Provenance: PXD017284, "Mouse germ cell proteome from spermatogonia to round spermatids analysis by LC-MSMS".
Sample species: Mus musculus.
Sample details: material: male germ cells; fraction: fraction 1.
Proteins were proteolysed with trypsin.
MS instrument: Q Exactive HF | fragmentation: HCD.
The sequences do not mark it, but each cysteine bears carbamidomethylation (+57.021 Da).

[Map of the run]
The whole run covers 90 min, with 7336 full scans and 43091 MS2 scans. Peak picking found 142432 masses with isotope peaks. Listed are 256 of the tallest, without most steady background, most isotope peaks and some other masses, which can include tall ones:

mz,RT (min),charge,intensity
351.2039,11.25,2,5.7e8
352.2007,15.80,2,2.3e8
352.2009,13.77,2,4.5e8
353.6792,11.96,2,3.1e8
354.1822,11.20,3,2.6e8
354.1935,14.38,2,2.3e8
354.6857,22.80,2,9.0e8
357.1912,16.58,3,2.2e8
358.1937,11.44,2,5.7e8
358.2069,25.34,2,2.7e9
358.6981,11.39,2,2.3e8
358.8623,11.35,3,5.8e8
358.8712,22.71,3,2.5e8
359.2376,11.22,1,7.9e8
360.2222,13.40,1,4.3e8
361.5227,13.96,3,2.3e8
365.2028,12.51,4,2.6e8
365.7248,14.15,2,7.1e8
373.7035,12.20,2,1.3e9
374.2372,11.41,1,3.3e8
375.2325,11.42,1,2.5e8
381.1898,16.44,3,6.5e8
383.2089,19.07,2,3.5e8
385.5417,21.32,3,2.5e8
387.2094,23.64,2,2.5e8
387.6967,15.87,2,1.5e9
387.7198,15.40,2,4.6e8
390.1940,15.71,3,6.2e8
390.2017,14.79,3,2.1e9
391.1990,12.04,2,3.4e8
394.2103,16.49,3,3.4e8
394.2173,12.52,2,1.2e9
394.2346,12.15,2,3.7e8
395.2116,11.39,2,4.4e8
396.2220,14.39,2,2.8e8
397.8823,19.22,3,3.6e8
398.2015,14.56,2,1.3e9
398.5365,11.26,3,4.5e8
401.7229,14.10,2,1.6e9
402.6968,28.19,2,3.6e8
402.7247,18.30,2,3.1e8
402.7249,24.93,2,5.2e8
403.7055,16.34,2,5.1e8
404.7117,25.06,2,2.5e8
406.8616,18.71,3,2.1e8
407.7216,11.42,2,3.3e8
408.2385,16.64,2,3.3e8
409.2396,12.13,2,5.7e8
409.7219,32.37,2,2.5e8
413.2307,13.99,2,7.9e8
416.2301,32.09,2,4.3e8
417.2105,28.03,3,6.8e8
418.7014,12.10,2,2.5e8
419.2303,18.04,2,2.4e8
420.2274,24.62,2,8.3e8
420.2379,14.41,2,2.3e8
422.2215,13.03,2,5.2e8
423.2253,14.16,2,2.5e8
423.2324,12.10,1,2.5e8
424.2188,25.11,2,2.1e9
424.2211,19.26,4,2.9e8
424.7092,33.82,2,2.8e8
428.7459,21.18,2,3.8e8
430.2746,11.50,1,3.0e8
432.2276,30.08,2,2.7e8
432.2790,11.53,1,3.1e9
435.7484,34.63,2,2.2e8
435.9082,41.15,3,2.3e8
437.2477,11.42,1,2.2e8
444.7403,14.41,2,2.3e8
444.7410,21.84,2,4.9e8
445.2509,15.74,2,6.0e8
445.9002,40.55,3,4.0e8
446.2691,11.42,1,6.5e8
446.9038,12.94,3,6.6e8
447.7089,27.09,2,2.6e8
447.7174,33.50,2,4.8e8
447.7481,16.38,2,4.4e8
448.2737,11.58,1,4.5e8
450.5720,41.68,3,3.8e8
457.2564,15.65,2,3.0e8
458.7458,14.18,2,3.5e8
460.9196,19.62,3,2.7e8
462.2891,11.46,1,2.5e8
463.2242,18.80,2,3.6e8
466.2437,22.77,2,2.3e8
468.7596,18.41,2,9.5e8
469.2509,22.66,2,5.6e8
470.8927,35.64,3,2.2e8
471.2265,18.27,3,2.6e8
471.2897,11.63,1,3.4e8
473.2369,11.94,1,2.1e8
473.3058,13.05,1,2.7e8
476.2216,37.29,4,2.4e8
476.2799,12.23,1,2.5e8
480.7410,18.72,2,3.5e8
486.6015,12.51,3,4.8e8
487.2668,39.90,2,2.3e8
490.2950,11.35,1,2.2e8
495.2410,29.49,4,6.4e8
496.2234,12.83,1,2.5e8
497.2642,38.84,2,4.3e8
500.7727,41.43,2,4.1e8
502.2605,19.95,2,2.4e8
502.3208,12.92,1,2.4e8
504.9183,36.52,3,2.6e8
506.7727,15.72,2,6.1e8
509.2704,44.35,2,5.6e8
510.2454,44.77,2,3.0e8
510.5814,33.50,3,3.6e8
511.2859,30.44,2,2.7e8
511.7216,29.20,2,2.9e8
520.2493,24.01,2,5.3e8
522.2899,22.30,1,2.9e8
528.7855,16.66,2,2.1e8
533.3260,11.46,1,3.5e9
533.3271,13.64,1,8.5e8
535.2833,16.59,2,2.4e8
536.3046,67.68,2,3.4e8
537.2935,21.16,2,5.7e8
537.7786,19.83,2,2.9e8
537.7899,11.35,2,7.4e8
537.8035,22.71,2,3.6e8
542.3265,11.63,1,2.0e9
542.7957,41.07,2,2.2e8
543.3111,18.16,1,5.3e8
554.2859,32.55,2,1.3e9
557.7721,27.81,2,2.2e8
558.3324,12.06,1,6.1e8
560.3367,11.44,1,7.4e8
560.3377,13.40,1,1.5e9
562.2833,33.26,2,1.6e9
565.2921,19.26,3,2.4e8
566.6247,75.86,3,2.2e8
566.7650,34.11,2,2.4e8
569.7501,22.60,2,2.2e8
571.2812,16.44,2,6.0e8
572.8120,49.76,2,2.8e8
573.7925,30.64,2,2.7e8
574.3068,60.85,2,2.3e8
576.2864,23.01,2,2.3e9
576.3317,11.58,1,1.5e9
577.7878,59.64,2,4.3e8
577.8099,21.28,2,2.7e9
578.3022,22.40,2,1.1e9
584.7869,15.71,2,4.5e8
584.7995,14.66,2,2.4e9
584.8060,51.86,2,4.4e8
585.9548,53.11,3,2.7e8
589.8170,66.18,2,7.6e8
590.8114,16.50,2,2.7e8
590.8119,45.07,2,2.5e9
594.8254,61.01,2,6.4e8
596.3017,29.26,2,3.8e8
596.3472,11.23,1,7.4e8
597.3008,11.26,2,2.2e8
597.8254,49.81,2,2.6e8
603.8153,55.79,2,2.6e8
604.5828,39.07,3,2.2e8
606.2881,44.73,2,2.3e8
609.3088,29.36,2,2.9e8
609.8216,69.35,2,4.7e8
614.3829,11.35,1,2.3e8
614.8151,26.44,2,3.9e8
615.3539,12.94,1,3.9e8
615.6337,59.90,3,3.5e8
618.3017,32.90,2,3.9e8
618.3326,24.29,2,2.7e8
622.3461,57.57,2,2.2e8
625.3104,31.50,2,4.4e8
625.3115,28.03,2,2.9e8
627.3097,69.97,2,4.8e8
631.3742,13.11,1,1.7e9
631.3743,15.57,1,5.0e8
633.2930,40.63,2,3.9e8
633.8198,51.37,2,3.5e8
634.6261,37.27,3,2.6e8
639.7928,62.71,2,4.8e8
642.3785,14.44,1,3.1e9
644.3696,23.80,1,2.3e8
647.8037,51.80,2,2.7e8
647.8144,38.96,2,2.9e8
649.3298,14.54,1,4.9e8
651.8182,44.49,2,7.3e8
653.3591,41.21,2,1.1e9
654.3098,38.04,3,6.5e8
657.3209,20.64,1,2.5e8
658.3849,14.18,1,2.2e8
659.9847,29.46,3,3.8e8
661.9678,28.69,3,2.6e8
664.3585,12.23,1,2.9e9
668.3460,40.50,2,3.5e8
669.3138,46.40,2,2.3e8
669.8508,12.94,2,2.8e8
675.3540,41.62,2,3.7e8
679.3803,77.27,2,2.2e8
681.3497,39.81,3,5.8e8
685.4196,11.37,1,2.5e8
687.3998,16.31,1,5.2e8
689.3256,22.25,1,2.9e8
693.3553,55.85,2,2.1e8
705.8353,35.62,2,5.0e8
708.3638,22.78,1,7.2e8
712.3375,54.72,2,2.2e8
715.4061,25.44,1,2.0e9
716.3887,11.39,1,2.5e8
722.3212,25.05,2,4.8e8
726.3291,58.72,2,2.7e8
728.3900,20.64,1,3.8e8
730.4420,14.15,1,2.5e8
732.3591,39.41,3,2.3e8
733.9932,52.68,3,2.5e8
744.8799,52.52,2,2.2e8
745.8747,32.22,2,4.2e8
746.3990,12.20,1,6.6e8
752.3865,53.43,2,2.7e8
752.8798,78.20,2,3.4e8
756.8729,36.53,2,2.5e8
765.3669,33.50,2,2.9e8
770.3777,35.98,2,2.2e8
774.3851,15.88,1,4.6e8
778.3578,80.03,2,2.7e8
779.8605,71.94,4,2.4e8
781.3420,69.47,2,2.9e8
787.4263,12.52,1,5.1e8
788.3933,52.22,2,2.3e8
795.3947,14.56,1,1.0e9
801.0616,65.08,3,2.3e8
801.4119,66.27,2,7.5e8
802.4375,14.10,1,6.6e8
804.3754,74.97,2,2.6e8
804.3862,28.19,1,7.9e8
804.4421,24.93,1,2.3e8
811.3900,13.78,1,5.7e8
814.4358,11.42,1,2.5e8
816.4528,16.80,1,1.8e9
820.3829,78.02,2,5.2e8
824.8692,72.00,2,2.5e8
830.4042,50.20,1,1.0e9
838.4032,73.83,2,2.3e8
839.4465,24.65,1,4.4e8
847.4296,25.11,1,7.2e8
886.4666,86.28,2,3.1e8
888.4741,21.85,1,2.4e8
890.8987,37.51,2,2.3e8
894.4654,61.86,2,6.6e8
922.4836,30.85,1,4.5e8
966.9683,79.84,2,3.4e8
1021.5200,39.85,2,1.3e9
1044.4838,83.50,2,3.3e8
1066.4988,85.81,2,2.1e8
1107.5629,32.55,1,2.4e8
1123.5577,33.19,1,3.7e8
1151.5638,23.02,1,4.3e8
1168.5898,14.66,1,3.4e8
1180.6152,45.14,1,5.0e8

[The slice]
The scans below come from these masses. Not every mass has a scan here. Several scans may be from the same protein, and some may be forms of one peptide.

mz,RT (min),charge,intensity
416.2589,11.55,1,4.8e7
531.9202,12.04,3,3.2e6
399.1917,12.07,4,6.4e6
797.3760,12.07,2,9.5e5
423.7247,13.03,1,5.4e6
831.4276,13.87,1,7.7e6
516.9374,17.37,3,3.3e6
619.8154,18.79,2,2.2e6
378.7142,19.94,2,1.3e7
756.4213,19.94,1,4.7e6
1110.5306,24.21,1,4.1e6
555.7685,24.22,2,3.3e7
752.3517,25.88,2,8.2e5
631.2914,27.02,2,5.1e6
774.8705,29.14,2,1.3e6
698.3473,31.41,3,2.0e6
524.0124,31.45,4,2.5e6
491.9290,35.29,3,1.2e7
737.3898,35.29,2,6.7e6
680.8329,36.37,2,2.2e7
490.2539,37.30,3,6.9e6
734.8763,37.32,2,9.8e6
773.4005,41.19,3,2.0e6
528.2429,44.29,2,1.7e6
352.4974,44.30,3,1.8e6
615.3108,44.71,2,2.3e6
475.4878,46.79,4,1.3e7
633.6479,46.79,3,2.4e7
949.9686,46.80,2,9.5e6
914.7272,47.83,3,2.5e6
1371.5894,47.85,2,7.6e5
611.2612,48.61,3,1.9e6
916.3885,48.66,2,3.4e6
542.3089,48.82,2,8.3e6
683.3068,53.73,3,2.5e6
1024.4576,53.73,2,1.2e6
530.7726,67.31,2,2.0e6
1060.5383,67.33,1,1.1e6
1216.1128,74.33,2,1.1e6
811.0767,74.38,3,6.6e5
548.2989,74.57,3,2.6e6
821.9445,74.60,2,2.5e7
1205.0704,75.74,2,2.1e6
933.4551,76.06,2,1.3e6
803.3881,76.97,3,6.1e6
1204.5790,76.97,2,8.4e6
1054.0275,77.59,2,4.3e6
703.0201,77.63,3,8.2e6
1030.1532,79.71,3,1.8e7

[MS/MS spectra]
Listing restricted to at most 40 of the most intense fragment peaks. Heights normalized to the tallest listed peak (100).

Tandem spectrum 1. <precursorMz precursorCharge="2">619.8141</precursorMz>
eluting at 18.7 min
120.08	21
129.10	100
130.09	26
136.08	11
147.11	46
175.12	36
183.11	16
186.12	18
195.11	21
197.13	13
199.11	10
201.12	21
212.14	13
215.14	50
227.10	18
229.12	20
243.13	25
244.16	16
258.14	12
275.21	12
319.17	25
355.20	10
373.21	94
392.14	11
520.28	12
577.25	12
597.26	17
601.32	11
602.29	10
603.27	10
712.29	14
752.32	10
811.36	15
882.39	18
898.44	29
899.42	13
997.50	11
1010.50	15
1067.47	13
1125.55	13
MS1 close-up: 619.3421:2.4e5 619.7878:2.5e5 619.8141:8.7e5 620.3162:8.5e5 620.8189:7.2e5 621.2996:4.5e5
Annotated peaks: y(1) +K 147.11, y(2) +K 275.21, y(9) 1010.50, y(10) +D 1125.55, b(2) +LD 229.12, y(1)-H2O 129.10, y(1)-NH3 130.09, a(2) 201.12
Candidate peptides:
  LDSSETTMVKK 0.90

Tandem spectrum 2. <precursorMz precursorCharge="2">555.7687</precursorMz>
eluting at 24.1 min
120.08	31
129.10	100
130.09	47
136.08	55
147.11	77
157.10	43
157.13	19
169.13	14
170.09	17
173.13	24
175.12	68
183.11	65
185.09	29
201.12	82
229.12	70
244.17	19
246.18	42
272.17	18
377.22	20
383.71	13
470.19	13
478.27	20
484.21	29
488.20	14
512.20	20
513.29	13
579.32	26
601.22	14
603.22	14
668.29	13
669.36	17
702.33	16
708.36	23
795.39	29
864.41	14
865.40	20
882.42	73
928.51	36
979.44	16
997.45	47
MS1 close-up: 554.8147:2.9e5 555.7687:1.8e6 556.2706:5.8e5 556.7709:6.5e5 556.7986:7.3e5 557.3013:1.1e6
Compared with scan 1, the neutral mass is about 128.09 Da lighter. Recurring here: scan 1's b(2) and y(1). Moved by the same mass: scan 1's y(9) to 882.42 (y(8) here), y(10) to 997.45 (y(9) here).
Annotated peaks: y(1) +K 147.11, y(2) +V 246.18, y(3) +M 377.22, y(4) +T 478.27, y(5) +T 579.32, y(6) +E 708.36, y(7) +S 795.39, y(8) +S 882.42, y(9) +D 997.45, b(2) +LD 229.12, y(1)-H2O 129.10, y(1)-NH3 130.09, y(8)-H2O 864.41, y(8)-NH3 865.40, y(9)-H2O 979.44, a(2) 201.12
Candidate peptides:
  LDSSETTMVK 0.99

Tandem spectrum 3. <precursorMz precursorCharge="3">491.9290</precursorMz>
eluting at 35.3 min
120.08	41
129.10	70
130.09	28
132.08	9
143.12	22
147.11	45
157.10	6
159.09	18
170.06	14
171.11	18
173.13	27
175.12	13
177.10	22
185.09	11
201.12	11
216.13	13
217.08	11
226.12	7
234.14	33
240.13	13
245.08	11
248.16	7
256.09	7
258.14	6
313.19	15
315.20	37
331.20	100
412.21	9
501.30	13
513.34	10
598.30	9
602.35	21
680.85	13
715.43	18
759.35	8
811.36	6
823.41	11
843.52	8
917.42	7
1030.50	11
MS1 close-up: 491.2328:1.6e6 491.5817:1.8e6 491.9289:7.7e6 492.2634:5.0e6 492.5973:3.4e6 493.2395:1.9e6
Annotated peaks: y(1) +K 147.11, y(2) +S 234.14, y(3) +P 331.20, y(5) +GL 501.30, y(6) +T 602.35, y(7) +L 715.43, y(8) +K 843.52, y(13)²⁺ 680.85, b(2) +IG 171.11, b(3) +S 258.14, b(7) 759.35, b(10) +LTG 1030.50, y(1)-H2O 129.10, y(1)-NH3 130.09, y(2)-H2O 216.13, y(3)-H2O 313.19, y(3)-H2O²⁺ 157.10, b(3)-H2O 240.13, a(2) 143.12, internal-PS 185.09, internal-SE 217.08, internal-ED 245.08
Candidate peptides:
  IGSEDEKLTGLPSK 0.99

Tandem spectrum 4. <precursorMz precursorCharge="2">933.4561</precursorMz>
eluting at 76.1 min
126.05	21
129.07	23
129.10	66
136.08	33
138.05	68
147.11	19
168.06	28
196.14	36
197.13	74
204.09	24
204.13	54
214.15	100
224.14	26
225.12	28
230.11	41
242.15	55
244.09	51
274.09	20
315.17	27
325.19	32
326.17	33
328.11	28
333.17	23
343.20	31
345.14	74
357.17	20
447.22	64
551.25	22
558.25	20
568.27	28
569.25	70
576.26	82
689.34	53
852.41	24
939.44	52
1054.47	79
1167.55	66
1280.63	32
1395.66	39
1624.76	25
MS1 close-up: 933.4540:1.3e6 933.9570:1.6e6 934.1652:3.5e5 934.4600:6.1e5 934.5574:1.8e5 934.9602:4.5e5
Annotated peaks: y(1) +K 147.11, y(2) +G 204.13, y(3) +E 333.17, y(4) +N 447.22, y(5) +E 576.26, y(6) +I 689.34, y(7) +Y 852.41, y(8) +S 939.44, y(9) +N(deam) 1054.47, y(10) +L 1167.55, y(11) +L 1280.63, y(12) +D 1395.66, y(14) +TQ 1624.76, b(2) +QL 242.15, b(3) +T 343.20, y(1)-H2O 129.10, y(3)-H2O 315.17, y(5)-H2O 558.25, b(2)-H2O 224.14, b(2)-NH3 225.12, b(3)-H2O 325.19, b(3)-NH3 326.17, b(5)-H2O 568.27, b(5)-NH3 569.25, a(2) 214.15, internal-TQ 230.11, internal-QD 244.09, internal-TQD 345.14, internal-QDL 357.17, immonium Y 136.08
Candidate peptides:
  QLTQDLLN(deam)SYIENEGK 0.99

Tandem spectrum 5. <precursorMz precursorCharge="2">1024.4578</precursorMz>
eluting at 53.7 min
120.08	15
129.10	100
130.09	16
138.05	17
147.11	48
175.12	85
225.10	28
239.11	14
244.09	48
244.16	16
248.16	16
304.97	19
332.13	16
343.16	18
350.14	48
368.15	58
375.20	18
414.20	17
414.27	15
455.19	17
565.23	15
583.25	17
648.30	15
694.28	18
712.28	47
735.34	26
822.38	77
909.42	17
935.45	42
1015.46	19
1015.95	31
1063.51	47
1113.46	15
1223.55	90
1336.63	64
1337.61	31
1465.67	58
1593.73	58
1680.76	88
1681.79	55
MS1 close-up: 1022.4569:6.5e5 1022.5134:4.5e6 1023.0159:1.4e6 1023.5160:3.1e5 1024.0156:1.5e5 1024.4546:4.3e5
Annotated peaks: y(1) +R 175.12, y(3) +AE 375.20, y(5) +SW 648.30, y(6) +S 735.34, y(7) +S 822.38, y(8) +L 935.45, y(9) +Q 1063.51, y(10) +C 1223.55, y(11) +L 1336.63, y(12) +E 1465.67, y(13) +Q 1593.73, y(14) +S 1680.76, y(15)²⁺ +H 909.42, b(3) +ETH 368.15, b(4) +S 455.19, b(5) +Q 583.25, b(6) +E 712.28, b(9) +LCQ 1113.46, b(3)-H2O 350.14, b(5)-H2O 565.23, b(6)-H2O 694.28, p-H2O²⁺ 1015.46, p-NH3²⁺ 1015.95, internal-HS 225.10, internal-TH 239.11
Candidate peptides:
  ETHSQELCQLSSSWAER 0.99

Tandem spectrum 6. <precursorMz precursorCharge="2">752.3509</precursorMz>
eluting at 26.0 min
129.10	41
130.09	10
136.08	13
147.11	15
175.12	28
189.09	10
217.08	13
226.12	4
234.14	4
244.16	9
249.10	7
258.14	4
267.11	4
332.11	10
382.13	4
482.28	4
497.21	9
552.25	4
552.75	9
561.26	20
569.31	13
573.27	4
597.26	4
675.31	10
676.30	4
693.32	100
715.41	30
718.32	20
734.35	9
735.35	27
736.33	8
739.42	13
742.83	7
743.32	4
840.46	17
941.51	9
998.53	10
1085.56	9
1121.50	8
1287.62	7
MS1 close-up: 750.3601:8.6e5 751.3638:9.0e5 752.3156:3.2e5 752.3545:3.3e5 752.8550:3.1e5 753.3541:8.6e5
Annotated peaks: y(1) +R 175.12, y(4) +GLH 482.28, y(5) +S 569.31, y(7) +GL 739.42, y(8) +T 840.46, y(9) +T 941.51, y(10) +G 998.53, y(11) +S 1085.56, y(13) +DS 1287.62, b(2) +SE 217.08, b(3) +D 332.11, a(2) 189.09, internal-GLS 258.14
Candidate peptides:
  SEDSSGTTGLSGLHR 0.99

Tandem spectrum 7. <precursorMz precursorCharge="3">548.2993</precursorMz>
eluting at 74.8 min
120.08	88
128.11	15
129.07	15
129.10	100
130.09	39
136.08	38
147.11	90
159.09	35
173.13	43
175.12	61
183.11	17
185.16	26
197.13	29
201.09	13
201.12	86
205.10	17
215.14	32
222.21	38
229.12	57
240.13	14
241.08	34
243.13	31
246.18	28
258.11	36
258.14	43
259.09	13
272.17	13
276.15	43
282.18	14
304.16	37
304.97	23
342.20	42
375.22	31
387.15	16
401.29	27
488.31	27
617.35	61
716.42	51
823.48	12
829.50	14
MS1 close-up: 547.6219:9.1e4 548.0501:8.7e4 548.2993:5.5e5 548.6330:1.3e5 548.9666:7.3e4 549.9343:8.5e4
Annotated peaks: y(1) +K 147.11, y(2) +E 276.15, y(3) +V 375.22, y(4) +L 488.31, y(5) +E 617.35, y(6) +V 716.42, y(7) +I 829.50, b(2) +VT 201.12, y(1)-H2O 129.10, y(1)-NH3 130.09, y(2)-H2O 258.14, b(2)-H2O 183.11, b(3)-H2O 282.18, a(2) 173.13, internal-IVE 342.20, internal-QEE 387.15
Candidate peptides:
  VTVQEEQIVELVEK 0.99

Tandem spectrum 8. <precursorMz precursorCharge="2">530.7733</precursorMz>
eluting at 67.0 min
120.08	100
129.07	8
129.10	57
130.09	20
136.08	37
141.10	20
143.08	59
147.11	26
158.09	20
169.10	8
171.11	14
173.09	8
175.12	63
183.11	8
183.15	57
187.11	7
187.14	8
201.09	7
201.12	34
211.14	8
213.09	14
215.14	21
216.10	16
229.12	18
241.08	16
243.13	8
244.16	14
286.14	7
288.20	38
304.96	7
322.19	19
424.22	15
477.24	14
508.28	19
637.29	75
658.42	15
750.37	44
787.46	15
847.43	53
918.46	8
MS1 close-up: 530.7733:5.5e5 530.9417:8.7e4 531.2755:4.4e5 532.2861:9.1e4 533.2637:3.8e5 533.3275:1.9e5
Annotated peaks: y(1) +R 175.12, y(2) +F 322.19, y(5) +GEE 637.29, y(6) +L 750.37, y(7) +P 847.43, y(7)²⁺ 424.22, y(8) +A 918.46, b(1) +(carb)-V 143.08, y(1)-NH3 158.09, internal-AP-CO 141.10, internal-AP 169.10, internal-LG 171.11, internal-PL-CO 183.15, internal-PL 211.14, immonium F 120.08
Candidate peptides:
  (carb)-VAPLGEEFR 0.90

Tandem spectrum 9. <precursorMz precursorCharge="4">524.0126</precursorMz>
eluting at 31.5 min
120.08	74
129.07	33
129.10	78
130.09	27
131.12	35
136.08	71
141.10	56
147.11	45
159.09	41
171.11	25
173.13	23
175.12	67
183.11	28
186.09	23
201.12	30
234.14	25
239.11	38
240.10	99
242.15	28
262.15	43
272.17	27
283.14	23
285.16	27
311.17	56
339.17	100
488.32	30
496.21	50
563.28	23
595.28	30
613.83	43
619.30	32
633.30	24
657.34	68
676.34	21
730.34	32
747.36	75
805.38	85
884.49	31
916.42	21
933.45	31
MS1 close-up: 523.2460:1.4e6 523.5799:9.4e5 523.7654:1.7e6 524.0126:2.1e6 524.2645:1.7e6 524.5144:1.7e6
Annotated peaks: y(1) +R 175.12, y(2) +S 262.15, y(4) +LI 488.32, y(8) 884.49, y(11)²⁺ +GER 613.83, y(12)²⁺ +S 657.34, b(2) +TH 239.11, b(5) +EAG 496.21, b(6) +V 595.28, internal-VGQ 285.16
Candidate peptides:
  THEAGVGQSGERPPSDLISR 0.90

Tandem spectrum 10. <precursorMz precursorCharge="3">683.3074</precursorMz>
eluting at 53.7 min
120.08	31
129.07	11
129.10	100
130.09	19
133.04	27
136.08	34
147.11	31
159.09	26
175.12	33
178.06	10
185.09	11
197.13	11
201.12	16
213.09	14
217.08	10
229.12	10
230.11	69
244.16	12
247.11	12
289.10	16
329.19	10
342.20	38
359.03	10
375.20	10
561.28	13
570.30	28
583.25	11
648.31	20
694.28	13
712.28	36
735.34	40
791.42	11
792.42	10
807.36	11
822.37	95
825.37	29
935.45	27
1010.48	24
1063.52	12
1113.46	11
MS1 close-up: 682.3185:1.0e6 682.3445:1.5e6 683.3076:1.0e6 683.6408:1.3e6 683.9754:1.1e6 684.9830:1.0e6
Same neutral mass as scan 5, in a different charge state and at about the same time. Recurring here: that scan's b(9), y(1), y(3), y(5), y(6), y(7), y(8) and y(9).
Annotated peaks: y(1) +R 175.12, y(3) +AE 375.20, y(4) +W 561.28, y(5) +S 648.31, y(6) +S 735.34, y(7) +S 822.37, y(8) +L 935.45, y(9) +Q 1063.52, b(5) 583.25, b(6) +E 712.28, b(7) +L 825.37, b(9) +CQ 1113.46, b(2)-H2O 213.09, b(6)-H2O 694.28, b(7)-H2O 807.36, internal-LS 201.12, internal-CQ 289.10, immonium C(cam) 133.04, immonium W 159.09
Candidate peptides:
  ETHSQELCQLSSSWAER 0.99

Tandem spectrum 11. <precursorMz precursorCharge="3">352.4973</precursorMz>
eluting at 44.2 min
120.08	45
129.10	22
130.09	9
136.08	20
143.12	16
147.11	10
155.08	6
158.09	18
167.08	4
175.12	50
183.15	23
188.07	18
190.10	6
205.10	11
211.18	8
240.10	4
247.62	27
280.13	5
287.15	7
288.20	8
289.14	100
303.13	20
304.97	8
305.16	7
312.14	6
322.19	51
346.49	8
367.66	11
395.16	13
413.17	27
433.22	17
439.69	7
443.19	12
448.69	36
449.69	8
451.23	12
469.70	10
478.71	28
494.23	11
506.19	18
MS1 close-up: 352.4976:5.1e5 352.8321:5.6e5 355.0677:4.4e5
Annotated peaks: y(1) +R 175.12, y(2) +F 322.19, y(3) +E 451.23, y(7)²⁺ 443.19, y(8)²⁺ +A 478.71, y(1)-NH3 158.09, y(2)-NH3 305.16, y(3)-H2O 433.22, y(8)-H2O²⁺ 469.70, a(2) 143.12, p-H2O³⁺ 346.49, immonium F 120.08
Candidate peptides:
  VAPLGEEFR with a calcium ion in place of two protons (+37.947 Da); the site is not settled 0.90

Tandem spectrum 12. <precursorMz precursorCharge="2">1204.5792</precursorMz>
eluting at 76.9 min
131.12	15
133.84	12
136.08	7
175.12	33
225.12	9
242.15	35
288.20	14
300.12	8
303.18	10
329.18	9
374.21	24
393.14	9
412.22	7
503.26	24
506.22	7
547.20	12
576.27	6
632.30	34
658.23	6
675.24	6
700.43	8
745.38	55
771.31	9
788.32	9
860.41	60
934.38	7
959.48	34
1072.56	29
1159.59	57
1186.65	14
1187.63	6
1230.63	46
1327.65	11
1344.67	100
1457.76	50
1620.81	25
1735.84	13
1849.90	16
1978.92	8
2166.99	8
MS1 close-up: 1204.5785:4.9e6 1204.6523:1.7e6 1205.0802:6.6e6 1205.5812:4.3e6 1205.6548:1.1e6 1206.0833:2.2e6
Annotated peaks: y(1) +R 175.12, y(2) +Q 303.18, y(3) +A 374.21, y(4) +E 503.26, y(5) +E 632.30, y(6) +I 745.38, y(7) +D 860.41, y(8) +V 959.48, y(9) +L 1072.56, y(10) +S 1159.59, y(11) +A 1230.63, y(12) +N 1344.67, y(13) +I 1457.76, y(14) +Y 1620.81, y(15) +D 1735.84, y(17) +EN 1978.92, y(19) +ST 2166.99, b(2) +LQ 242.15, b(3) +S 329.18, y(12)-NH3 1327.65, b(2)-NH3 225.12, b(4)-H2O 412.22, b(7)-NH3 771.31, b(8)-NH3 934.38, internal-NDY 393.14, internal-NDYI 506.22, immonium Y 136.08
Candidate peptides:
  LQSTENDYINASLVDIEEAQR 0.99

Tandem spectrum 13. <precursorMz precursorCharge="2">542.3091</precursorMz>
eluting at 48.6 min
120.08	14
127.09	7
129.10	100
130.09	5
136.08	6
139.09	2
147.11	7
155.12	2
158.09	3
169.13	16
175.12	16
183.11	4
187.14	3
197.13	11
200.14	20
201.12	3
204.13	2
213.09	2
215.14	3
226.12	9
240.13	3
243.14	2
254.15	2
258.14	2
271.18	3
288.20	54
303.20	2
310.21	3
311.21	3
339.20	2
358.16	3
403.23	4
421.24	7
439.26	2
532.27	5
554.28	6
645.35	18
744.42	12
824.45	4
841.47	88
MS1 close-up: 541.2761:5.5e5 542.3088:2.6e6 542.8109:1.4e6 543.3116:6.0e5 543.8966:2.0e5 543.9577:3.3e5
Annotated peaks: y(1) +R 175.12, y(2) +L 288.20, y(3) +D 403.23, y(4) +E 532.27, y(5) +L 645.35, y(6) +V 744.42, y(7) +P 841.47, y(7)²⁺ 421.24, b(2) +(carb)-AK 243.14, y(1)-NH3 158.09, y(2)-NH3 271.18, y(7)-NH3 824.45, b(2)-NH3 226.12, internal-PV-CO 169.13, internal-PV 197.13, internal-PVL 310.21, internal-LED 358.16, internal-PVLED 554.28
Candidate peptides:
  (carb)-AKPVLEDLR 0.85

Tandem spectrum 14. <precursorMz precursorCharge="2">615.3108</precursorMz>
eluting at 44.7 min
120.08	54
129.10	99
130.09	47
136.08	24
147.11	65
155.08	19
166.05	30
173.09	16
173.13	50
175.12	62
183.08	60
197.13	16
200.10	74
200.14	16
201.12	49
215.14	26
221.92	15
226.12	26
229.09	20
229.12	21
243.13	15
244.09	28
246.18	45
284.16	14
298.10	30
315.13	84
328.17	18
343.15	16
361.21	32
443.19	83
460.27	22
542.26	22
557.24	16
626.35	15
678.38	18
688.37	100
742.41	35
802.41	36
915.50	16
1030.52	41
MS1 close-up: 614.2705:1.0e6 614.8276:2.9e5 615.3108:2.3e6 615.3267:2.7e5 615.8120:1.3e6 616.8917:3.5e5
Annotated peaks: y(1) +K 147.11, y(2) +V 246.18, y(3) +D 361.21, y(4) +V 460.27, y(6) +PM 688.37, y(7) +N 802.41, y(8) +L 915.50, y(9) +N(deam) 1030.52, b(2) +AQ 200.10, b(3) +N(deam) 315.13, b(5) +LN 542.26, y(1)-H2O 129.10, y(1)-NH3 130.09, b(2)-NH3 183.08, b(3)-NH3 298.10, internal-QN(deam) 244.09, internal-PMV 328.17, internal-PMVD 443.19
Candidate peptides:
  AQN(deam)LNPMVDVK 0.99

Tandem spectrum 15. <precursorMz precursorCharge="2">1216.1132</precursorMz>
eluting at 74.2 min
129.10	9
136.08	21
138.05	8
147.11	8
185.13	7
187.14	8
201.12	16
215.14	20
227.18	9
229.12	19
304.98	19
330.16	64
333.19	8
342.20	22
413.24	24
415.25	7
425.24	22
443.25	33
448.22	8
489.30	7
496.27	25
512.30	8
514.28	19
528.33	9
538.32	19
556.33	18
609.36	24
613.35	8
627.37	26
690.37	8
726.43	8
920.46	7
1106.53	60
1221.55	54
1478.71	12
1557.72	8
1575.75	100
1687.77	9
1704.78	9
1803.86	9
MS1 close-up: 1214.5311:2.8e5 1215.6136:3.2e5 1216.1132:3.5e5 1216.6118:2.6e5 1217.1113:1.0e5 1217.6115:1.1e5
Annotated peaks: y(1) +K 147.11, y(5) 489.30, y(7) +NS 690.37, y(9) +TE 920.46, y(11) +GE 1106.53, y(12) +N(deam) 1221.55, y(16) 1575.75, y(17) +E 1704.78, y(18) +V 1803.86, b(2) +TL 215.14, b(3) +D 330.16, b(4) +L 443.25, b(5) +L 556.33, b(6) +A 627.37, b(7) +V 726.43, y(1)-H2O 129.10, y(16)-H2O 1557.72, y(17)-NH3 1687.77, b(4)-H2O 425.24, b(5)-H2O 538.32, b(6)-H2O 609.36, a(2) 187.14, a(4) 415.25, a(5) 528.33, internal-LA 185.13, internal-TV 201.12, internal-LL 227.18, internal-LD 229.12, internal-LDL 342.20, internal-DLLA 413.24
Candidate peptides:
  TLDLLAVEPGTVN(deam)GETENSTAGLK with an M+1 precursor 0.90

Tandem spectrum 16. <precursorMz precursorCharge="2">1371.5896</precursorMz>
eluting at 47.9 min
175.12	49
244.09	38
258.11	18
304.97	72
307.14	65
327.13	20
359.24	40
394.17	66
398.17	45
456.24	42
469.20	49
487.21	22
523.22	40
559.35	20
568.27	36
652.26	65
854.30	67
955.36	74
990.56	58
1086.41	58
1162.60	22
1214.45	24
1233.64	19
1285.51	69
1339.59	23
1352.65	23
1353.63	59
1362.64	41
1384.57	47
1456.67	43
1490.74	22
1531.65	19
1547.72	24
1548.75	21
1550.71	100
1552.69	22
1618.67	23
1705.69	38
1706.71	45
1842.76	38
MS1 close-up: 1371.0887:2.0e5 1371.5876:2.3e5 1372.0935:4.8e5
Annotated peaks: y(2) +CK 307.14, y(3) +S 394.17, y(4) +E 523.22, y(5) +E 652.26, y(8) +TSD 955.36, y(9) +M 1086.41, y(11) +AQ 1285.51, y(12) +V 1384.57, y(14) +SF 1618.67, y(15) +S 1705.69, y(16) +H 1842.76, b(2) +EQ 258.11, b(5) +SAA 487.21, b(14) 1456.67, b(3)-H2O 327.13, b(4)-H2O 398.17, b(5)-H2O 469.20, b(6)-H2O 568.27, b(13)-H2O 1339.59
Candidate peptides:
  EQSAAVANQHSSFVAQMTSDEESCK with an M+1 precursor 0.99

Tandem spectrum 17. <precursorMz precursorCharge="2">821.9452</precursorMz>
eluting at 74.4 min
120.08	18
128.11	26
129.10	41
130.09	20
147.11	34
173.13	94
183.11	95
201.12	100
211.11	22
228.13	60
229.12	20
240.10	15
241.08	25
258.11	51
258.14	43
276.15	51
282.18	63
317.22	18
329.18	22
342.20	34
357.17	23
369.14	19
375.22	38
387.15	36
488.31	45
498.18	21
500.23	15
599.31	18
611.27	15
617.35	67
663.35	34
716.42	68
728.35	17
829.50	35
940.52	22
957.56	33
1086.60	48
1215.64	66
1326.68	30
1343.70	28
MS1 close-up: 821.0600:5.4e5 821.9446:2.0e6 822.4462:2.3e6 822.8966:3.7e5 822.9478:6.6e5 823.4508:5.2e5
Same neutral mass as scan 7, at another charge and at about the same time. The peaks in common include that scan's b(2), y(1), y(2), y(3), y(4), y(5), y(6) and y(7).
Annotated peaks: y(1) +K 147.11, y(2) +E 276.15, y(3) +V 375.22, y(4) +L 488.31, y(5) +E 617.35, y(6) +V 716.42, y(7) +I 829.50, y(8) +Q 957.56, y(9) +E 1086.60, y(10) +E 1215.64, y(11) +Q 1343.70, b(2) +VT 201.12, y(1)-H2O 129.10, y(1)-NH3 130.09, y(2)-H2O 258.14, y(11)-NH3 1326.68, y(11)-H2O²⁺ 663.35, b(2)-H2O 183.11, b(3)-H2O 282.18, a(2) 173.13, internal-VE-H2O 211.11, internal-VQ 228.13, internal-VE 229.12, internal-QE-H2O 240.10, internal-QE 258.11, internal-TVQ 329.18, internal-IVE 342.20, internal-VQE 357.17, internal-QEE-H2O 369.14, internal-QEE 387.15, internal-EEQI 500.23
Candidate peptides:
  VTVQEEQIVELVEK 0.99

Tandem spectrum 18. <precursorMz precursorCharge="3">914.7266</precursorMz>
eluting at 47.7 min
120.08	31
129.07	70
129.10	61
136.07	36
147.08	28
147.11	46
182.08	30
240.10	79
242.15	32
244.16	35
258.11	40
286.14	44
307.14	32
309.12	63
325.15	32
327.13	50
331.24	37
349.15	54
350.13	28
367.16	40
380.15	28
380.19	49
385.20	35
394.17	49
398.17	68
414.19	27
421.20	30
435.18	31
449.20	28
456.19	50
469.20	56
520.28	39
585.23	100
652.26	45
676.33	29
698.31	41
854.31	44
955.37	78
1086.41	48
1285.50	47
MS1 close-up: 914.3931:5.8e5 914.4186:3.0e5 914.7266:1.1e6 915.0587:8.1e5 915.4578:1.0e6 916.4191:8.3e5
Annotated peaks: y(1) +K 147.11, y(2) +C 307.14, y(3) +S 394.17, y(5) +EE 652.26, y(7) +SD 854.31, y(8) +T 955.37, y(9) +M 1086.41, y(11) +AQ 1285.50, b(2) +EQ 258.11, y(1)-H2O 129.10, b(2)-H2O 240.10, b(3)-H2O 327.13, b(4)-H2O 398.17, b(5)-H2O 469.20, internal-AAV 242.15, internal-SSFV 421.20, immonium F 120.08
Candidate peptides:
  EQSAAVANQHSSFVAQMTSDEESCK with an M+1 precursor 0.90

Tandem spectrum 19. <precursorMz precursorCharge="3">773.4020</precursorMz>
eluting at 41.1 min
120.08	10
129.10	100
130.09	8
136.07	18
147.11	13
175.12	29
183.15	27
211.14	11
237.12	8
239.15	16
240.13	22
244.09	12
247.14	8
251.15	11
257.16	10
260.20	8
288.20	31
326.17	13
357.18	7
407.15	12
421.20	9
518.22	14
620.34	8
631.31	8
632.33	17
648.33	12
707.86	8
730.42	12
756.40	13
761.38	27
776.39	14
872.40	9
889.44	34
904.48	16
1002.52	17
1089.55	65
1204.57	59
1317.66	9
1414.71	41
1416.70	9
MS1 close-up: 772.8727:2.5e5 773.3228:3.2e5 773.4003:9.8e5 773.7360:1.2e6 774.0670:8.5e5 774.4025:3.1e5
Annotated peaks: y(1) +R 175.12, y(2) +L 288.20, y(5) +NTE 632.33, y(6) +E 761.38, y(7) +Q 889.44, y(8) +I 1002.52, y(9) +S 1089.55, y(10) +N(deam) 1204.57, y(11) +L 1317.66, y(12) +P 1414.71, y(12)²⁺ 707.86, b(3) +KYE 421.20, b(5) +NI 648.33, b(6) +Q 776.39, b(7) +K 904.48, y(7)-NH3 872.40, b(4)-NH3 518.22, b(5)-NH3 631.31, a(5) 620.34, internal-PL-CO 183.15, internal-PL 211.14, internal-EN 244.09, internal-QK 257.16, internal-PLN(deam) 326.17, internal-ENI 357.18, internal-YEN 407.15, immonium Y 136.07
Candidate peptides:
  KYENIQKPLN(deam)SIQENTELR 0.99

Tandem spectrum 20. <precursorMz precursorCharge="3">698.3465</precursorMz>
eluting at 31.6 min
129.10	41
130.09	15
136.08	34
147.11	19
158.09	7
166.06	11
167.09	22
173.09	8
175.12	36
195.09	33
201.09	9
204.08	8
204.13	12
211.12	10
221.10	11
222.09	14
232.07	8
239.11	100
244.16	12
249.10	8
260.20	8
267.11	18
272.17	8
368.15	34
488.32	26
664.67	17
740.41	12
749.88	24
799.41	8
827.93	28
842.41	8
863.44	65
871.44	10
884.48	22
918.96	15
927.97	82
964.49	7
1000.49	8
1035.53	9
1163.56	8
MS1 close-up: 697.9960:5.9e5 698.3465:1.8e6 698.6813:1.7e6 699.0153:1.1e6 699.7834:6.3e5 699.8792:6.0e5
The same neutral mass as scan 9, at another charge and at about the same time. The peaks in common include that scan's b(2), y(1), y(4) and y(8).
Annotated peaks: y(1) +R 175.12, y(4) +LIS 488.32, y(8) 884.48, y(14)²⁺ 749.88, y(15)²⁺ +V 799.41, y(16)²⁺ +G 827.93, y(17)²⁺ +A 863.44, y(18)²⁺ +E 927.97, y(19)³⁺ +H 664.67, b(2) +TH 239.11, b(3) +E 368.15, y(1)-NH3 158.09, y(18)-H2O²⁺ 918.96, b(2)-H2O 221.10, a(2) 211.12, internal-EA-CO 173.09, internal-EA 201.09, internal-HE-H2O 249.10, internal-HE 267.11
Candidate peptides:
  THEAGVGQSGERPPSDLISR 0.90

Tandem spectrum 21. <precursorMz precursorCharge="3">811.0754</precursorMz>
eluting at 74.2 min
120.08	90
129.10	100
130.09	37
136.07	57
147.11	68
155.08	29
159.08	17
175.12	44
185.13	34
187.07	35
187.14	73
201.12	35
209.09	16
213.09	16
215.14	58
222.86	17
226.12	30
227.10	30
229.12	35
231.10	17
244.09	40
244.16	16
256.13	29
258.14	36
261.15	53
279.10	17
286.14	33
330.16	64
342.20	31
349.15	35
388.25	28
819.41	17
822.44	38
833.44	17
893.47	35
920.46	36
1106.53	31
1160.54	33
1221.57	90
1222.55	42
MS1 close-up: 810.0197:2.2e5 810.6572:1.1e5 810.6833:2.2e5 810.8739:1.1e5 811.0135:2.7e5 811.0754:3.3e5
Annotated peaks: y(1) +K 147.11, y(4) +AGL 388.25, y(8) 819.41, y(9) +T 920.46, y(11) +GE 1106.53, y(12) +N(deam) 1221.57, b(2) +TL 215.14, b(3) +D 330.16, y(1)-H2O 129.10, y(1)-NH3 130.09, a(2) 187.14, internal-PGT 256.13, internal-GTV 258.14, internal-LDL 342.20
Candidate peptides:
  TLDLLAVEPGTVN(deam)GETENSTAGLK with an M+1 precursor 0.90

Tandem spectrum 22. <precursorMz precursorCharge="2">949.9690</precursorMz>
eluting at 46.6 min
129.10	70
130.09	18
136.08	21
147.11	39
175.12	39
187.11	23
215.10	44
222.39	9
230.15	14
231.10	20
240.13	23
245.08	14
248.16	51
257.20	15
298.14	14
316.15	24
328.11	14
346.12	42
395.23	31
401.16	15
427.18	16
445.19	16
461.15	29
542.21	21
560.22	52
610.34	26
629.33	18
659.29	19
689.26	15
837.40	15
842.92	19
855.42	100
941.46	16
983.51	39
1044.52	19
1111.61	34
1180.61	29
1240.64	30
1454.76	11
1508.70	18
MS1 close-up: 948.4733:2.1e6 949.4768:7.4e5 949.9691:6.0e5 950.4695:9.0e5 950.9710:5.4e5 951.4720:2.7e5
Annotated peaks: y(1) +K 147.11, y(2) +T 248.16, y(3) +F 395.23, y(5) +SF 629.33, y(7) +PE 855.42, y(8) +K 983.51, y(9) +K 1111.61, y(10) +E 1240.64, y(14)²⁺ 842.92, b(2) +VD 215.10, b(3) +T 316.15, b(4) +E 445.19, b(5) +D 560.22, b(6) +V 659.29, b(9) +EKK 1044.52, y(1)-H2O 129.10, y(1)-NH3 130.09, y(2)-H2O 230.15, y(7)-H2O 837.40, b(3)-H2O 298.14, b(4)-H2O 427.18, b(5)-H2O 542.21, a(2) 187.11, p-NH3²⁺ 941.46, internal-TE 231.10, internal-ED 245.08, internal-KK 257.20, internal-DTE-H2O 328.11, internal-DTE 346.12, internal-DTED 461.15
Candidate peptides:
  VDTEDVEKKPESFFTK 0.99

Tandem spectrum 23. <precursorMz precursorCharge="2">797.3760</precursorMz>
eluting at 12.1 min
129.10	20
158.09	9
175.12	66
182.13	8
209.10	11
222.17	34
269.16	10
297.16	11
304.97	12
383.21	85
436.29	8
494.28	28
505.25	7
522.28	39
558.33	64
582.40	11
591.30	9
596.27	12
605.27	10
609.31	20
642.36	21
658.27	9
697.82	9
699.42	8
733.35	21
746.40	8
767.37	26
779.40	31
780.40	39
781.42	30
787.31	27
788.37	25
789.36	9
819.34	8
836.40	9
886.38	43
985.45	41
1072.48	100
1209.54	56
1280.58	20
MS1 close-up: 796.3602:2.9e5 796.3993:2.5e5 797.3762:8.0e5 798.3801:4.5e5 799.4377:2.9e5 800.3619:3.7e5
Annotated peaks: y(1) +R 175.12, y(3) +HA 383.21, y(5) +CD 658.27, y(6) +E 787.31, y(7) +V 886.38, y(8) +V 985.45, y(9) +S 1072.48, y(10) +H 1209.54, y(10)²⁺ 605.27, y(11) +A 1280.58, y(12)²⁺ +N 697.82, b(5) 522.28, b(6) +S 609.31, y(1)-NH3 158.09, y(10)-H2O²⁺ 596.27, b(2)-H2O 182.13, b(3)-NH3 297.16, b(5)-NH3 505.25, b(6)-H2O 591.30, a(5) 494.28, p-H2O²⁺ 788.37, internal-AH 209.10
Candidate peptides:
  KANAHSVVECDHAR 0.99

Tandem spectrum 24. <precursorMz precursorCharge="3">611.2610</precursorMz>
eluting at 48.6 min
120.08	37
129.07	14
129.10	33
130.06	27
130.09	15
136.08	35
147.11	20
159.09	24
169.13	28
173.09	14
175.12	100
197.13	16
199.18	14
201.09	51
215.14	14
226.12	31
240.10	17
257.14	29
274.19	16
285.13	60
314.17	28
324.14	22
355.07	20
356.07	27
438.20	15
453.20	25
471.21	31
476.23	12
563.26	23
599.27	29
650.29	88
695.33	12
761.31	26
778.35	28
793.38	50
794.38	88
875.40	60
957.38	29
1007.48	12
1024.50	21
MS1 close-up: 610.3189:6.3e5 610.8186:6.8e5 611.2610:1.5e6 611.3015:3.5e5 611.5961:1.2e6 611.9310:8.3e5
Annotated peaks: y(1) +R 175.12, y(3) +WD 476.23, y(4) +S 563.26, y(5) +S 650.29, y(6) +Q 778.35, y(7) +P 875.40, y(7)²⁺ 438.20, b(2) +HF 285.13, b(3) +W 471.21, b(4) +Q 599.27, b(7) +QDD 957.38, y(6)-NH3 761.31, b(3)-H2O 453.20, a(2) 257.14, internal-PQ 226.12, immonium F 120.08, immonium W 159.09
Candidate peptides:
  HFWQQDDPQSSWDR 0.99

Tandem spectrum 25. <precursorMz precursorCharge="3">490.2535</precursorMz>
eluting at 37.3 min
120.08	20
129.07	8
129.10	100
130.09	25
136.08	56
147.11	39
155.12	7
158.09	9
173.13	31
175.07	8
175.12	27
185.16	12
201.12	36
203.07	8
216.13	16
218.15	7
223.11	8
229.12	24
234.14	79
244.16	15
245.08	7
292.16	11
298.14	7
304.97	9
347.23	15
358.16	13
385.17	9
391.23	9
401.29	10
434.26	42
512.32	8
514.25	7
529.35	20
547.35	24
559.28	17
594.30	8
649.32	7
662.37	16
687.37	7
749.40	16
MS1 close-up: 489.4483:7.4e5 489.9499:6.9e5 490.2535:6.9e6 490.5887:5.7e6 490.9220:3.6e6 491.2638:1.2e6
Annotated peaks: y(1) +K 147.11, y(2) +S 234.14, y(3) +I 347.23, y(4) +S 434.26, y(5) +L 547.35, y(6) +D 662.37, y(7) +S 749.40, b(2) +YK 292.16, b(3) +V 391.23, b(5) +EE 649.32, y(1)-H2O 129.10, y(1)-NH3 130.09, y(2)-H2O 216.13, internal-LS-CO 173.13, internal-SD-CO 175.07, internal-LS 201.12, internal-SD 203.07, internal-VE 229.12, internal-VEE 358.16, immonium Y 136.08
Candidate peptides:
  YKVEEASDLSISK 0.99

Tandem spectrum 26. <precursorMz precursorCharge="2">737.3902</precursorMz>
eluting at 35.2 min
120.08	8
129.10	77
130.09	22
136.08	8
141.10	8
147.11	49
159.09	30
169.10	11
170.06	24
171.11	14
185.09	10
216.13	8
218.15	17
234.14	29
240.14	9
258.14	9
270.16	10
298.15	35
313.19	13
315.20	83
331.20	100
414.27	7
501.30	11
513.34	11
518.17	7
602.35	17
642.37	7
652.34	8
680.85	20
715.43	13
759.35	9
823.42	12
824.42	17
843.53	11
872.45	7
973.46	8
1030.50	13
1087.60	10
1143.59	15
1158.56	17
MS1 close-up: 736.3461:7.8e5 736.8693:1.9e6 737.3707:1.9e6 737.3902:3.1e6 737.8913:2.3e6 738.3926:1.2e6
Same neutral mass as scan 3, in a different charge state and at about the same time. The peaks in common include that scan's y(1), y(2), y(3), y(5), y(6), y(7), y(8) and y(13)²⁺.
Annotated peaks: y(1) +K 147.11, y(2) +S 234.14, y(3) +P 331.20, y(5) +GL 501.30, y(6) +T 602.35, y(7) +L 715.43, y(8) +K 843.53, y(10) +DE 1087.60, y(12)²⁺ +SE 652.34, y(13)²⁺ +G 680.85, b(2) +IG 171.11, b(3) +S 258.14, b(7) 759.35, b(10) +LTG 1030.50, b(11) +L 1143.59, y(1)-H2O 129.10, y(1)-NH3 130.09, y(2)-H2O 216.13, y(3)-H2O 313.19, b(3)-H2O 240.14, internal-PS 185.09
Candidate peptides:
  IGSEDEKLTGLPSK 0.99

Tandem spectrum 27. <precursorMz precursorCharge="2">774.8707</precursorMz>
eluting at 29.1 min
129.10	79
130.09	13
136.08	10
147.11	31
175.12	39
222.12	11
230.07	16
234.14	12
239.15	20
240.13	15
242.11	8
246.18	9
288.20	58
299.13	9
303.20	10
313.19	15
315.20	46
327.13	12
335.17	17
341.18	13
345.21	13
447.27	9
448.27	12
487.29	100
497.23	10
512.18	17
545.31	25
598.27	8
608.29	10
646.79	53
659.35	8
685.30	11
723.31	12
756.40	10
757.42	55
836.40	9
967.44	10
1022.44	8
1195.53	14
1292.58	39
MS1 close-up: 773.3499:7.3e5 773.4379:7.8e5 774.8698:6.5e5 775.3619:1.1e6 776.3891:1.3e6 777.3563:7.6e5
Annotated peaks: y(1) +K 147.11, y(2) +S 234.14, y(6) 608.29, y(7) +N(deam) 723.31, y(8) +L 836.40, y(9) +M 967.44, y(11) +PM 1195.53, y(11)²⁺ 598.27, y(12) +P 1292.58, y(12)²⁺ 646.79, y(1)-H2O 129.10, y(1)-NH3 130.09, b(2)-H2O 239.15, b(2)-NH3 240.13, internal-PPMMLN(deam) 685.30
Candidate peptides:
  KQPPMMLN(deam)SSEASK 0.98

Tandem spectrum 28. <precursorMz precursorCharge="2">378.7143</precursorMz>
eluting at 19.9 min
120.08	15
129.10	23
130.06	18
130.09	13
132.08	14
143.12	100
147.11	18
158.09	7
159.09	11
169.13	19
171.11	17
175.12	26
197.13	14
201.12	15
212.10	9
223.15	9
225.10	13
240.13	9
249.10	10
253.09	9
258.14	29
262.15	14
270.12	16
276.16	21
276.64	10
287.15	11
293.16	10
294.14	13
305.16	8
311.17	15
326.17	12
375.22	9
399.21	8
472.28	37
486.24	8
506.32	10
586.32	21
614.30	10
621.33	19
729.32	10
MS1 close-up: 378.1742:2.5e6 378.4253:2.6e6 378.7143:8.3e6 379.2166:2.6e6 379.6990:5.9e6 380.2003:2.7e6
Annotated peaks: y(1) +K 147.11, y(2) +E 276.16, y(3) +V 375.22, y(4) +P 472.28, y(5) +N 586.32, b(2) +GL 171.11, y(1)-H2O 129.10, y(1)-NH3 130.09, y(2)-H2O 258.14, a(2) 143.12, internal-PV-CO 169.13, internal-PV 197.13, internal-NP 212.10, internal-NPV 311.17, internal-PVE 326.17
Candidate peptides:
  GLNPVEK 0.99

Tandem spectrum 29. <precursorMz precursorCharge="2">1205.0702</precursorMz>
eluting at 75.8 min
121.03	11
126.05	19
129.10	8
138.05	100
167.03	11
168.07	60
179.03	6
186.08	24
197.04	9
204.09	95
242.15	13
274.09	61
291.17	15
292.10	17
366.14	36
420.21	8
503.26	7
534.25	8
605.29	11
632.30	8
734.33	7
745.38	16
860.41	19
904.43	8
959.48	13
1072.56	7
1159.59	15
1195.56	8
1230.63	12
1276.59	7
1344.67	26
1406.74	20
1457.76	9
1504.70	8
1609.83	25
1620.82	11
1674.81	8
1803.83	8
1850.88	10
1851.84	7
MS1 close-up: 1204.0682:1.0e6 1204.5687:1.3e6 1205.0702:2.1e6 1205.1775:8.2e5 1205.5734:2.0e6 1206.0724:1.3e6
Against scan 12, the neutral mass is about 0.98 Da heavier. The peaks in common include that scan's y(7), y(8), y(9), y(10), y(11), y(12), y(13) and y(14).
Annotated peaks: y(4) 503.26, y(5) +E 632.30, y(6) +I 745.38, y(7) +D 860.41, y(8) +V 959.48, y(9) +L 1072.56, y(10) +S 1159.59, y(11) +A 1230.63, y(12) +N 1344.67, y(13) +I 1457.76, y(14) +Y 1620.82, y(16) +N(deam)D 1850.88, b(2) +LQ 242.15
Candidate peptides:
  LQSTEN(deam)DYINASLVDIEEAQR 0.95

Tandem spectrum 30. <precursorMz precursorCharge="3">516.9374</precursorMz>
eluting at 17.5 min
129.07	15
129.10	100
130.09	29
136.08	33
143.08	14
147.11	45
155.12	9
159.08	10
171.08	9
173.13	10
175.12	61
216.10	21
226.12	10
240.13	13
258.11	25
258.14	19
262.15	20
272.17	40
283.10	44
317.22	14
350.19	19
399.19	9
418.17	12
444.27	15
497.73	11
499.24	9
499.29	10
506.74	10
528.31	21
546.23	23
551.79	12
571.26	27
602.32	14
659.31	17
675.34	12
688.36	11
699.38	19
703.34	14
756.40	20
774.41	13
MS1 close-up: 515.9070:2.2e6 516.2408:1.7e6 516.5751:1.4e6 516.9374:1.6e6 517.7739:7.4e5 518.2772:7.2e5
Annotated peaks: y(1) +R 175.12, y(5) 675.34, y(9)²⁺ 551.79, b(2) +AS 159.08, b(8)-H2O 756.40
Candidate peptides:
  ASSTVAEKVEDQKR with an M+1 precursor 0.80

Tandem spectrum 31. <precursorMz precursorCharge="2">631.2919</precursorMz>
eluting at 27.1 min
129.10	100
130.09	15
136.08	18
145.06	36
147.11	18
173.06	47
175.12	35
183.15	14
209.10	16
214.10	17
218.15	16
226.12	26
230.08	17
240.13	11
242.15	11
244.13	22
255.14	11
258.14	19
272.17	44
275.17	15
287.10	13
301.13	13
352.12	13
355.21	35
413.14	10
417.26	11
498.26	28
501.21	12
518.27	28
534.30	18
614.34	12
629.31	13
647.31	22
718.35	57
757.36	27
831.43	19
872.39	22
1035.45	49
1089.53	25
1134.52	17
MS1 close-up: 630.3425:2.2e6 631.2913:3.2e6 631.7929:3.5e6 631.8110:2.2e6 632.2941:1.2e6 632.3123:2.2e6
Annotated peaks: y(1) +K 147.11, y(2) +A 218.15, y(3) +H 355.21, y(4) +Y 518.27, y(5) +E 647.31, y(6) +A 718.35, y(7) +L 831.43, y(11) 1089.53, b(1) +(carb)-E 173.06, b(2) +G 230.08, b(3) +G 287.10, y(1)-H2O 129.10, y(1)-NH3 130.09, y(5)-H2O 629.31, b(5)-H2O 413.14, a(1) 145.06, internal-HA 209.10, internal-GSL-H2O 240.13, internal-GSL 258.14, internal-YH 301.13, internal-AEYH 501.21, immonium Y 136.08
Candidate peptides:
  (carb)-EGGGSLAEYHAK 0.90

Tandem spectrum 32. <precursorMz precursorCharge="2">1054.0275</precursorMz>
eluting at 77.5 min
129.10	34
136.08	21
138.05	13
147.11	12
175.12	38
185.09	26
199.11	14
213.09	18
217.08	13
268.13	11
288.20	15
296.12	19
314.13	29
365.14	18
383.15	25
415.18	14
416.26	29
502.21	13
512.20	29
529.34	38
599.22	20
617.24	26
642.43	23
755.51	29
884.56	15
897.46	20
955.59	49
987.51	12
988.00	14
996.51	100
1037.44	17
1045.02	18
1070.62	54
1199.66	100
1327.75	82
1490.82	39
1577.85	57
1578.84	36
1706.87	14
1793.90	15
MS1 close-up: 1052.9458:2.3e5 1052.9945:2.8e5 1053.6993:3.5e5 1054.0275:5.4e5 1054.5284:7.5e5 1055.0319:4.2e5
Annotated peaks: y(1) +R 175.12, y(2) +I 288.20, y(3) +Q 416.26, y(4) +L 529.34, y(5) +L 642.43, y(6) +L 755.51, y(7) +E 884.56, y(8) +A 955.59, y(9) +D 1070.62, y(10) +E 1199.66, y(11) +K 1327.75, y(12) +Y 1490.82, y(13) +S 1577.85, y(15)²⁺ +SE 897.46, y(17)²⁺ +PT 996.51, b(2) +DP 213.09, b(3) +T 314.13, b(6) +SES 617.24, b(9) +YKE 1037.44, y(17)-H2O²⁺ 987.51, y(17)-NH3²⁺ 988.00, b(3)-H2O 296.12, b(4)-H2O 383.15, b(5)-H2O 512.20, b(6)-H2O 599.22, a(2) 185.09, p-H2O²⁺ 1045.02, internal-PT 199.11, internal-SE 217.08, internal-PTSE 415.18, internal-PTSES 502.21, immonium Y 136.08
Candidate peptides:
  DPTSESYKEDAELLLQIR 0.99

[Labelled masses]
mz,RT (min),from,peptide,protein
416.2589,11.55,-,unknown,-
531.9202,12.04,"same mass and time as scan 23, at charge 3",KANAHSVVECDHAR,Kif11
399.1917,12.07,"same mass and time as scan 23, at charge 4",KANAHSVVECDHAR,Kif11
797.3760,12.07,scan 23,KANAHSVVECDHAR,Kif11
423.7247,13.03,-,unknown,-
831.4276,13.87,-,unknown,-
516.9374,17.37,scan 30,ASSTVAEKVEDQKR with an M+1 precursor (uncertain),"Kif11, if the peptide is right"
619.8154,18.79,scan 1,LDSSETTMVKK,Sae1
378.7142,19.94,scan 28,GLNPVEK,Kif11
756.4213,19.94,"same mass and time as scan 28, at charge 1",GLNPVEK,Kif11
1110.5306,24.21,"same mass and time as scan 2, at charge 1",LDSSETTMVK,Sae1
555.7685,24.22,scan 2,LDSSETTMVK,Sae1
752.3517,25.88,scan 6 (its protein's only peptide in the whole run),SEDSSGTTGLSGLHR,Pbrm1 (rests on one peptide)
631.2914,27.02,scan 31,(carb)-EGGGSLAEYHAK,"APOA1 of Bos taurus, a contaminant"
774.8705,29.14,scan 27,KQPPMMLN(deam)SSEASK,Kif11
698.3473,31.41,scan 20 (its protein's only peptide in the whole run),THEAGVGQSGERPPSDLISR,Ints8 (rests on one peptide)
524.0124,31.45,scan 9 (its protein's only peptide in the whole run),THEAGVGQSGERPPSDLISR,Ints8 (rests on one peptide)
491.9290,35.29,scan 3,IGSEDEKLTGLPSK,Ptpn2
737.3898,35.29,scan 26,IGSEDEKLTGLPSK,Ptpn2
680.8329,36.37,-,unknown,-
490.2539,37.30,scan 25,YKVEEASDLSISK,Kif11
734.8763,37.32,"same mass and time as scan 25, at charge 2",YKVEEASDLSISK,Kif11
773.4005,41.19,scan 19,KYENIQKPLN(deam)SIQENTELR,Kif11
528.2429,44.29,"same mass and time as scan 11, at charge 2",VAPLGEEFR with a calcium ion in place of two protons (+37.947 Da); the site is not settled,"APOA1 of Bos taurus, a contaminant"
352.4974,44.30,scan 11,VAPLGEEFR with a calcium ion in place of two protons (+37.947 Da) (unlocalised),"APOA1 of Bos taurus, a contaminant"
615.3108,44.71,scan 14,AQN(deam)LNPMVDVK,Sae1
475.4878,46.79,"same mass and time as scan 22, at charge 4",VDTEDVEKKPESFFTK,Sae1
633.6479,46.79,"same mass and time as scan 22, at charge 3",VDTEDVEKKPESFFTK,Sae1
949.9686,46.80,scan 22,VDTEDVEKKPESFFTK,Sae1
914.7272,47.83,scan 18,EQSAAVANQHSSFVAQMTSDEESCK with an M+1 precursor,Kif11
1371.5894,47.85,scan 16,EQSAAVANQHSSFVAQMTSDEESCK with an M+1 precursor,Kif11
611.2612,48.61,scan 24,HFWQQDDPQSSWDR,"APOA1 of Bos taurus, a contaminant"
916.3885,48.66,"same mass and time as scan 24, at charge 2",HFWQQDDPQSSWDR,"APOA1 of Bos taurus, a contaminant"
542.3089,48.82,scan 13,(carb)-AKPVLEDLR,"APOA1 of Bos taurus, a contaminant"
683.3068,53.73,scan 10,ETHSQELCQLSSSWAER,Kif11
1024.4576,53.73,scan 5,ETHSQELCQLSSSWAER,Kif11
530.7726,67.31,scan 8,(carb)-VAPLGEEFR,"APOA1 of Bos taurus, a contaminant"
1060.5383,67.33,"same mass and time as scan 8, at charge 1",(carb)-VAPLGEEFR,"APOA1 of Bos taurus, a contaminant"
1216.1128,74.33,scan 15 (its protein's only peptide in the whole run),TLDLLAVEPGTVN(deam)GETENSTAGLK with an M+1 precursor,Ints8 (rests on one peptide)
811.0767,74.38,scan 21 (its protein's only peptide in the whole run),TLDLLAVEPGTVN(deam)GETENSTAGLK with an M+1 precursor,Ints8 (rests on one peptide)
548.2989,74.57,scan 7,VTVQEEQIVELVEK,Kif11
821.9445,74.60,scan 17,VTVQEEQIVELVEK,Kif11
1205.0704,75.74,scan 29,LQSTEN(deam)DYINASLVDIEEAQR,Ptpn2
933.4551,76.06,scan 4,QLTQDLLN(deam)SYIENEGK,Hspa4l
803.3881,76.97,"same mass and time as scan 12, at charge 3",LQSTENDYINASLVDIEEAQR,Ptpn2
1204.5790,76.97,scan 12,LQSTENDYINASLVDIEEAQR,Ptpn2
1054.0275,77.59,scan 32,DPTSESYKEDAELLLQIR,Sae1
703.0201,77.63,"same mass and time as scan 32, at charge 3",DPTSESYKEDAELLLQIR,Sae1
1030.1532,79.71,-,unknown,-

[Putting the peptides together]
- Scans 1, 2, 14, 22 and 32: 5 peptides of SUMO-activating enzyme subunit 1 (Sae1, Q9R1T2). These scans cover residues 103-129, 203-213 and 260-277 of its 350 residues.
- Scans 3, 12, 26 and 29: 2 peptides of Tyrosine-protein phosphatase non-receptor type 2 (Ptpn2, Q06180). These scans cover residues 61-81 and 318-331 of its 406 residues.
- Scans 5, 7, 10, 16, 17, 18, 19, 23, 25, 27 and 28: 8 peptides of Kinesin-like protein KIF11 (Kif11, Q6P9P6). These scans cover residues 33-46, 411-424, 715-731, 738-756, 867-891, 953-966 and 1022-1041 of its 1052 residues. Scan 30 may belong here too.
- Scans 8, 11, 13, 24 and 31: 4 peptides of Apolipoprotein A-I (APOA1, P15497, Bos taurus), a common contaminant. These scans cover residues 20-33, 142-150, 206-217 and 229-237 of its 265 residues.
- Scans 9, 15, 20 and 21: 2 peptides of Integrator complex subunit 8 (Ints8, Q80V86). These scans cover residues 219-242 and 622-641 of its 995 residues.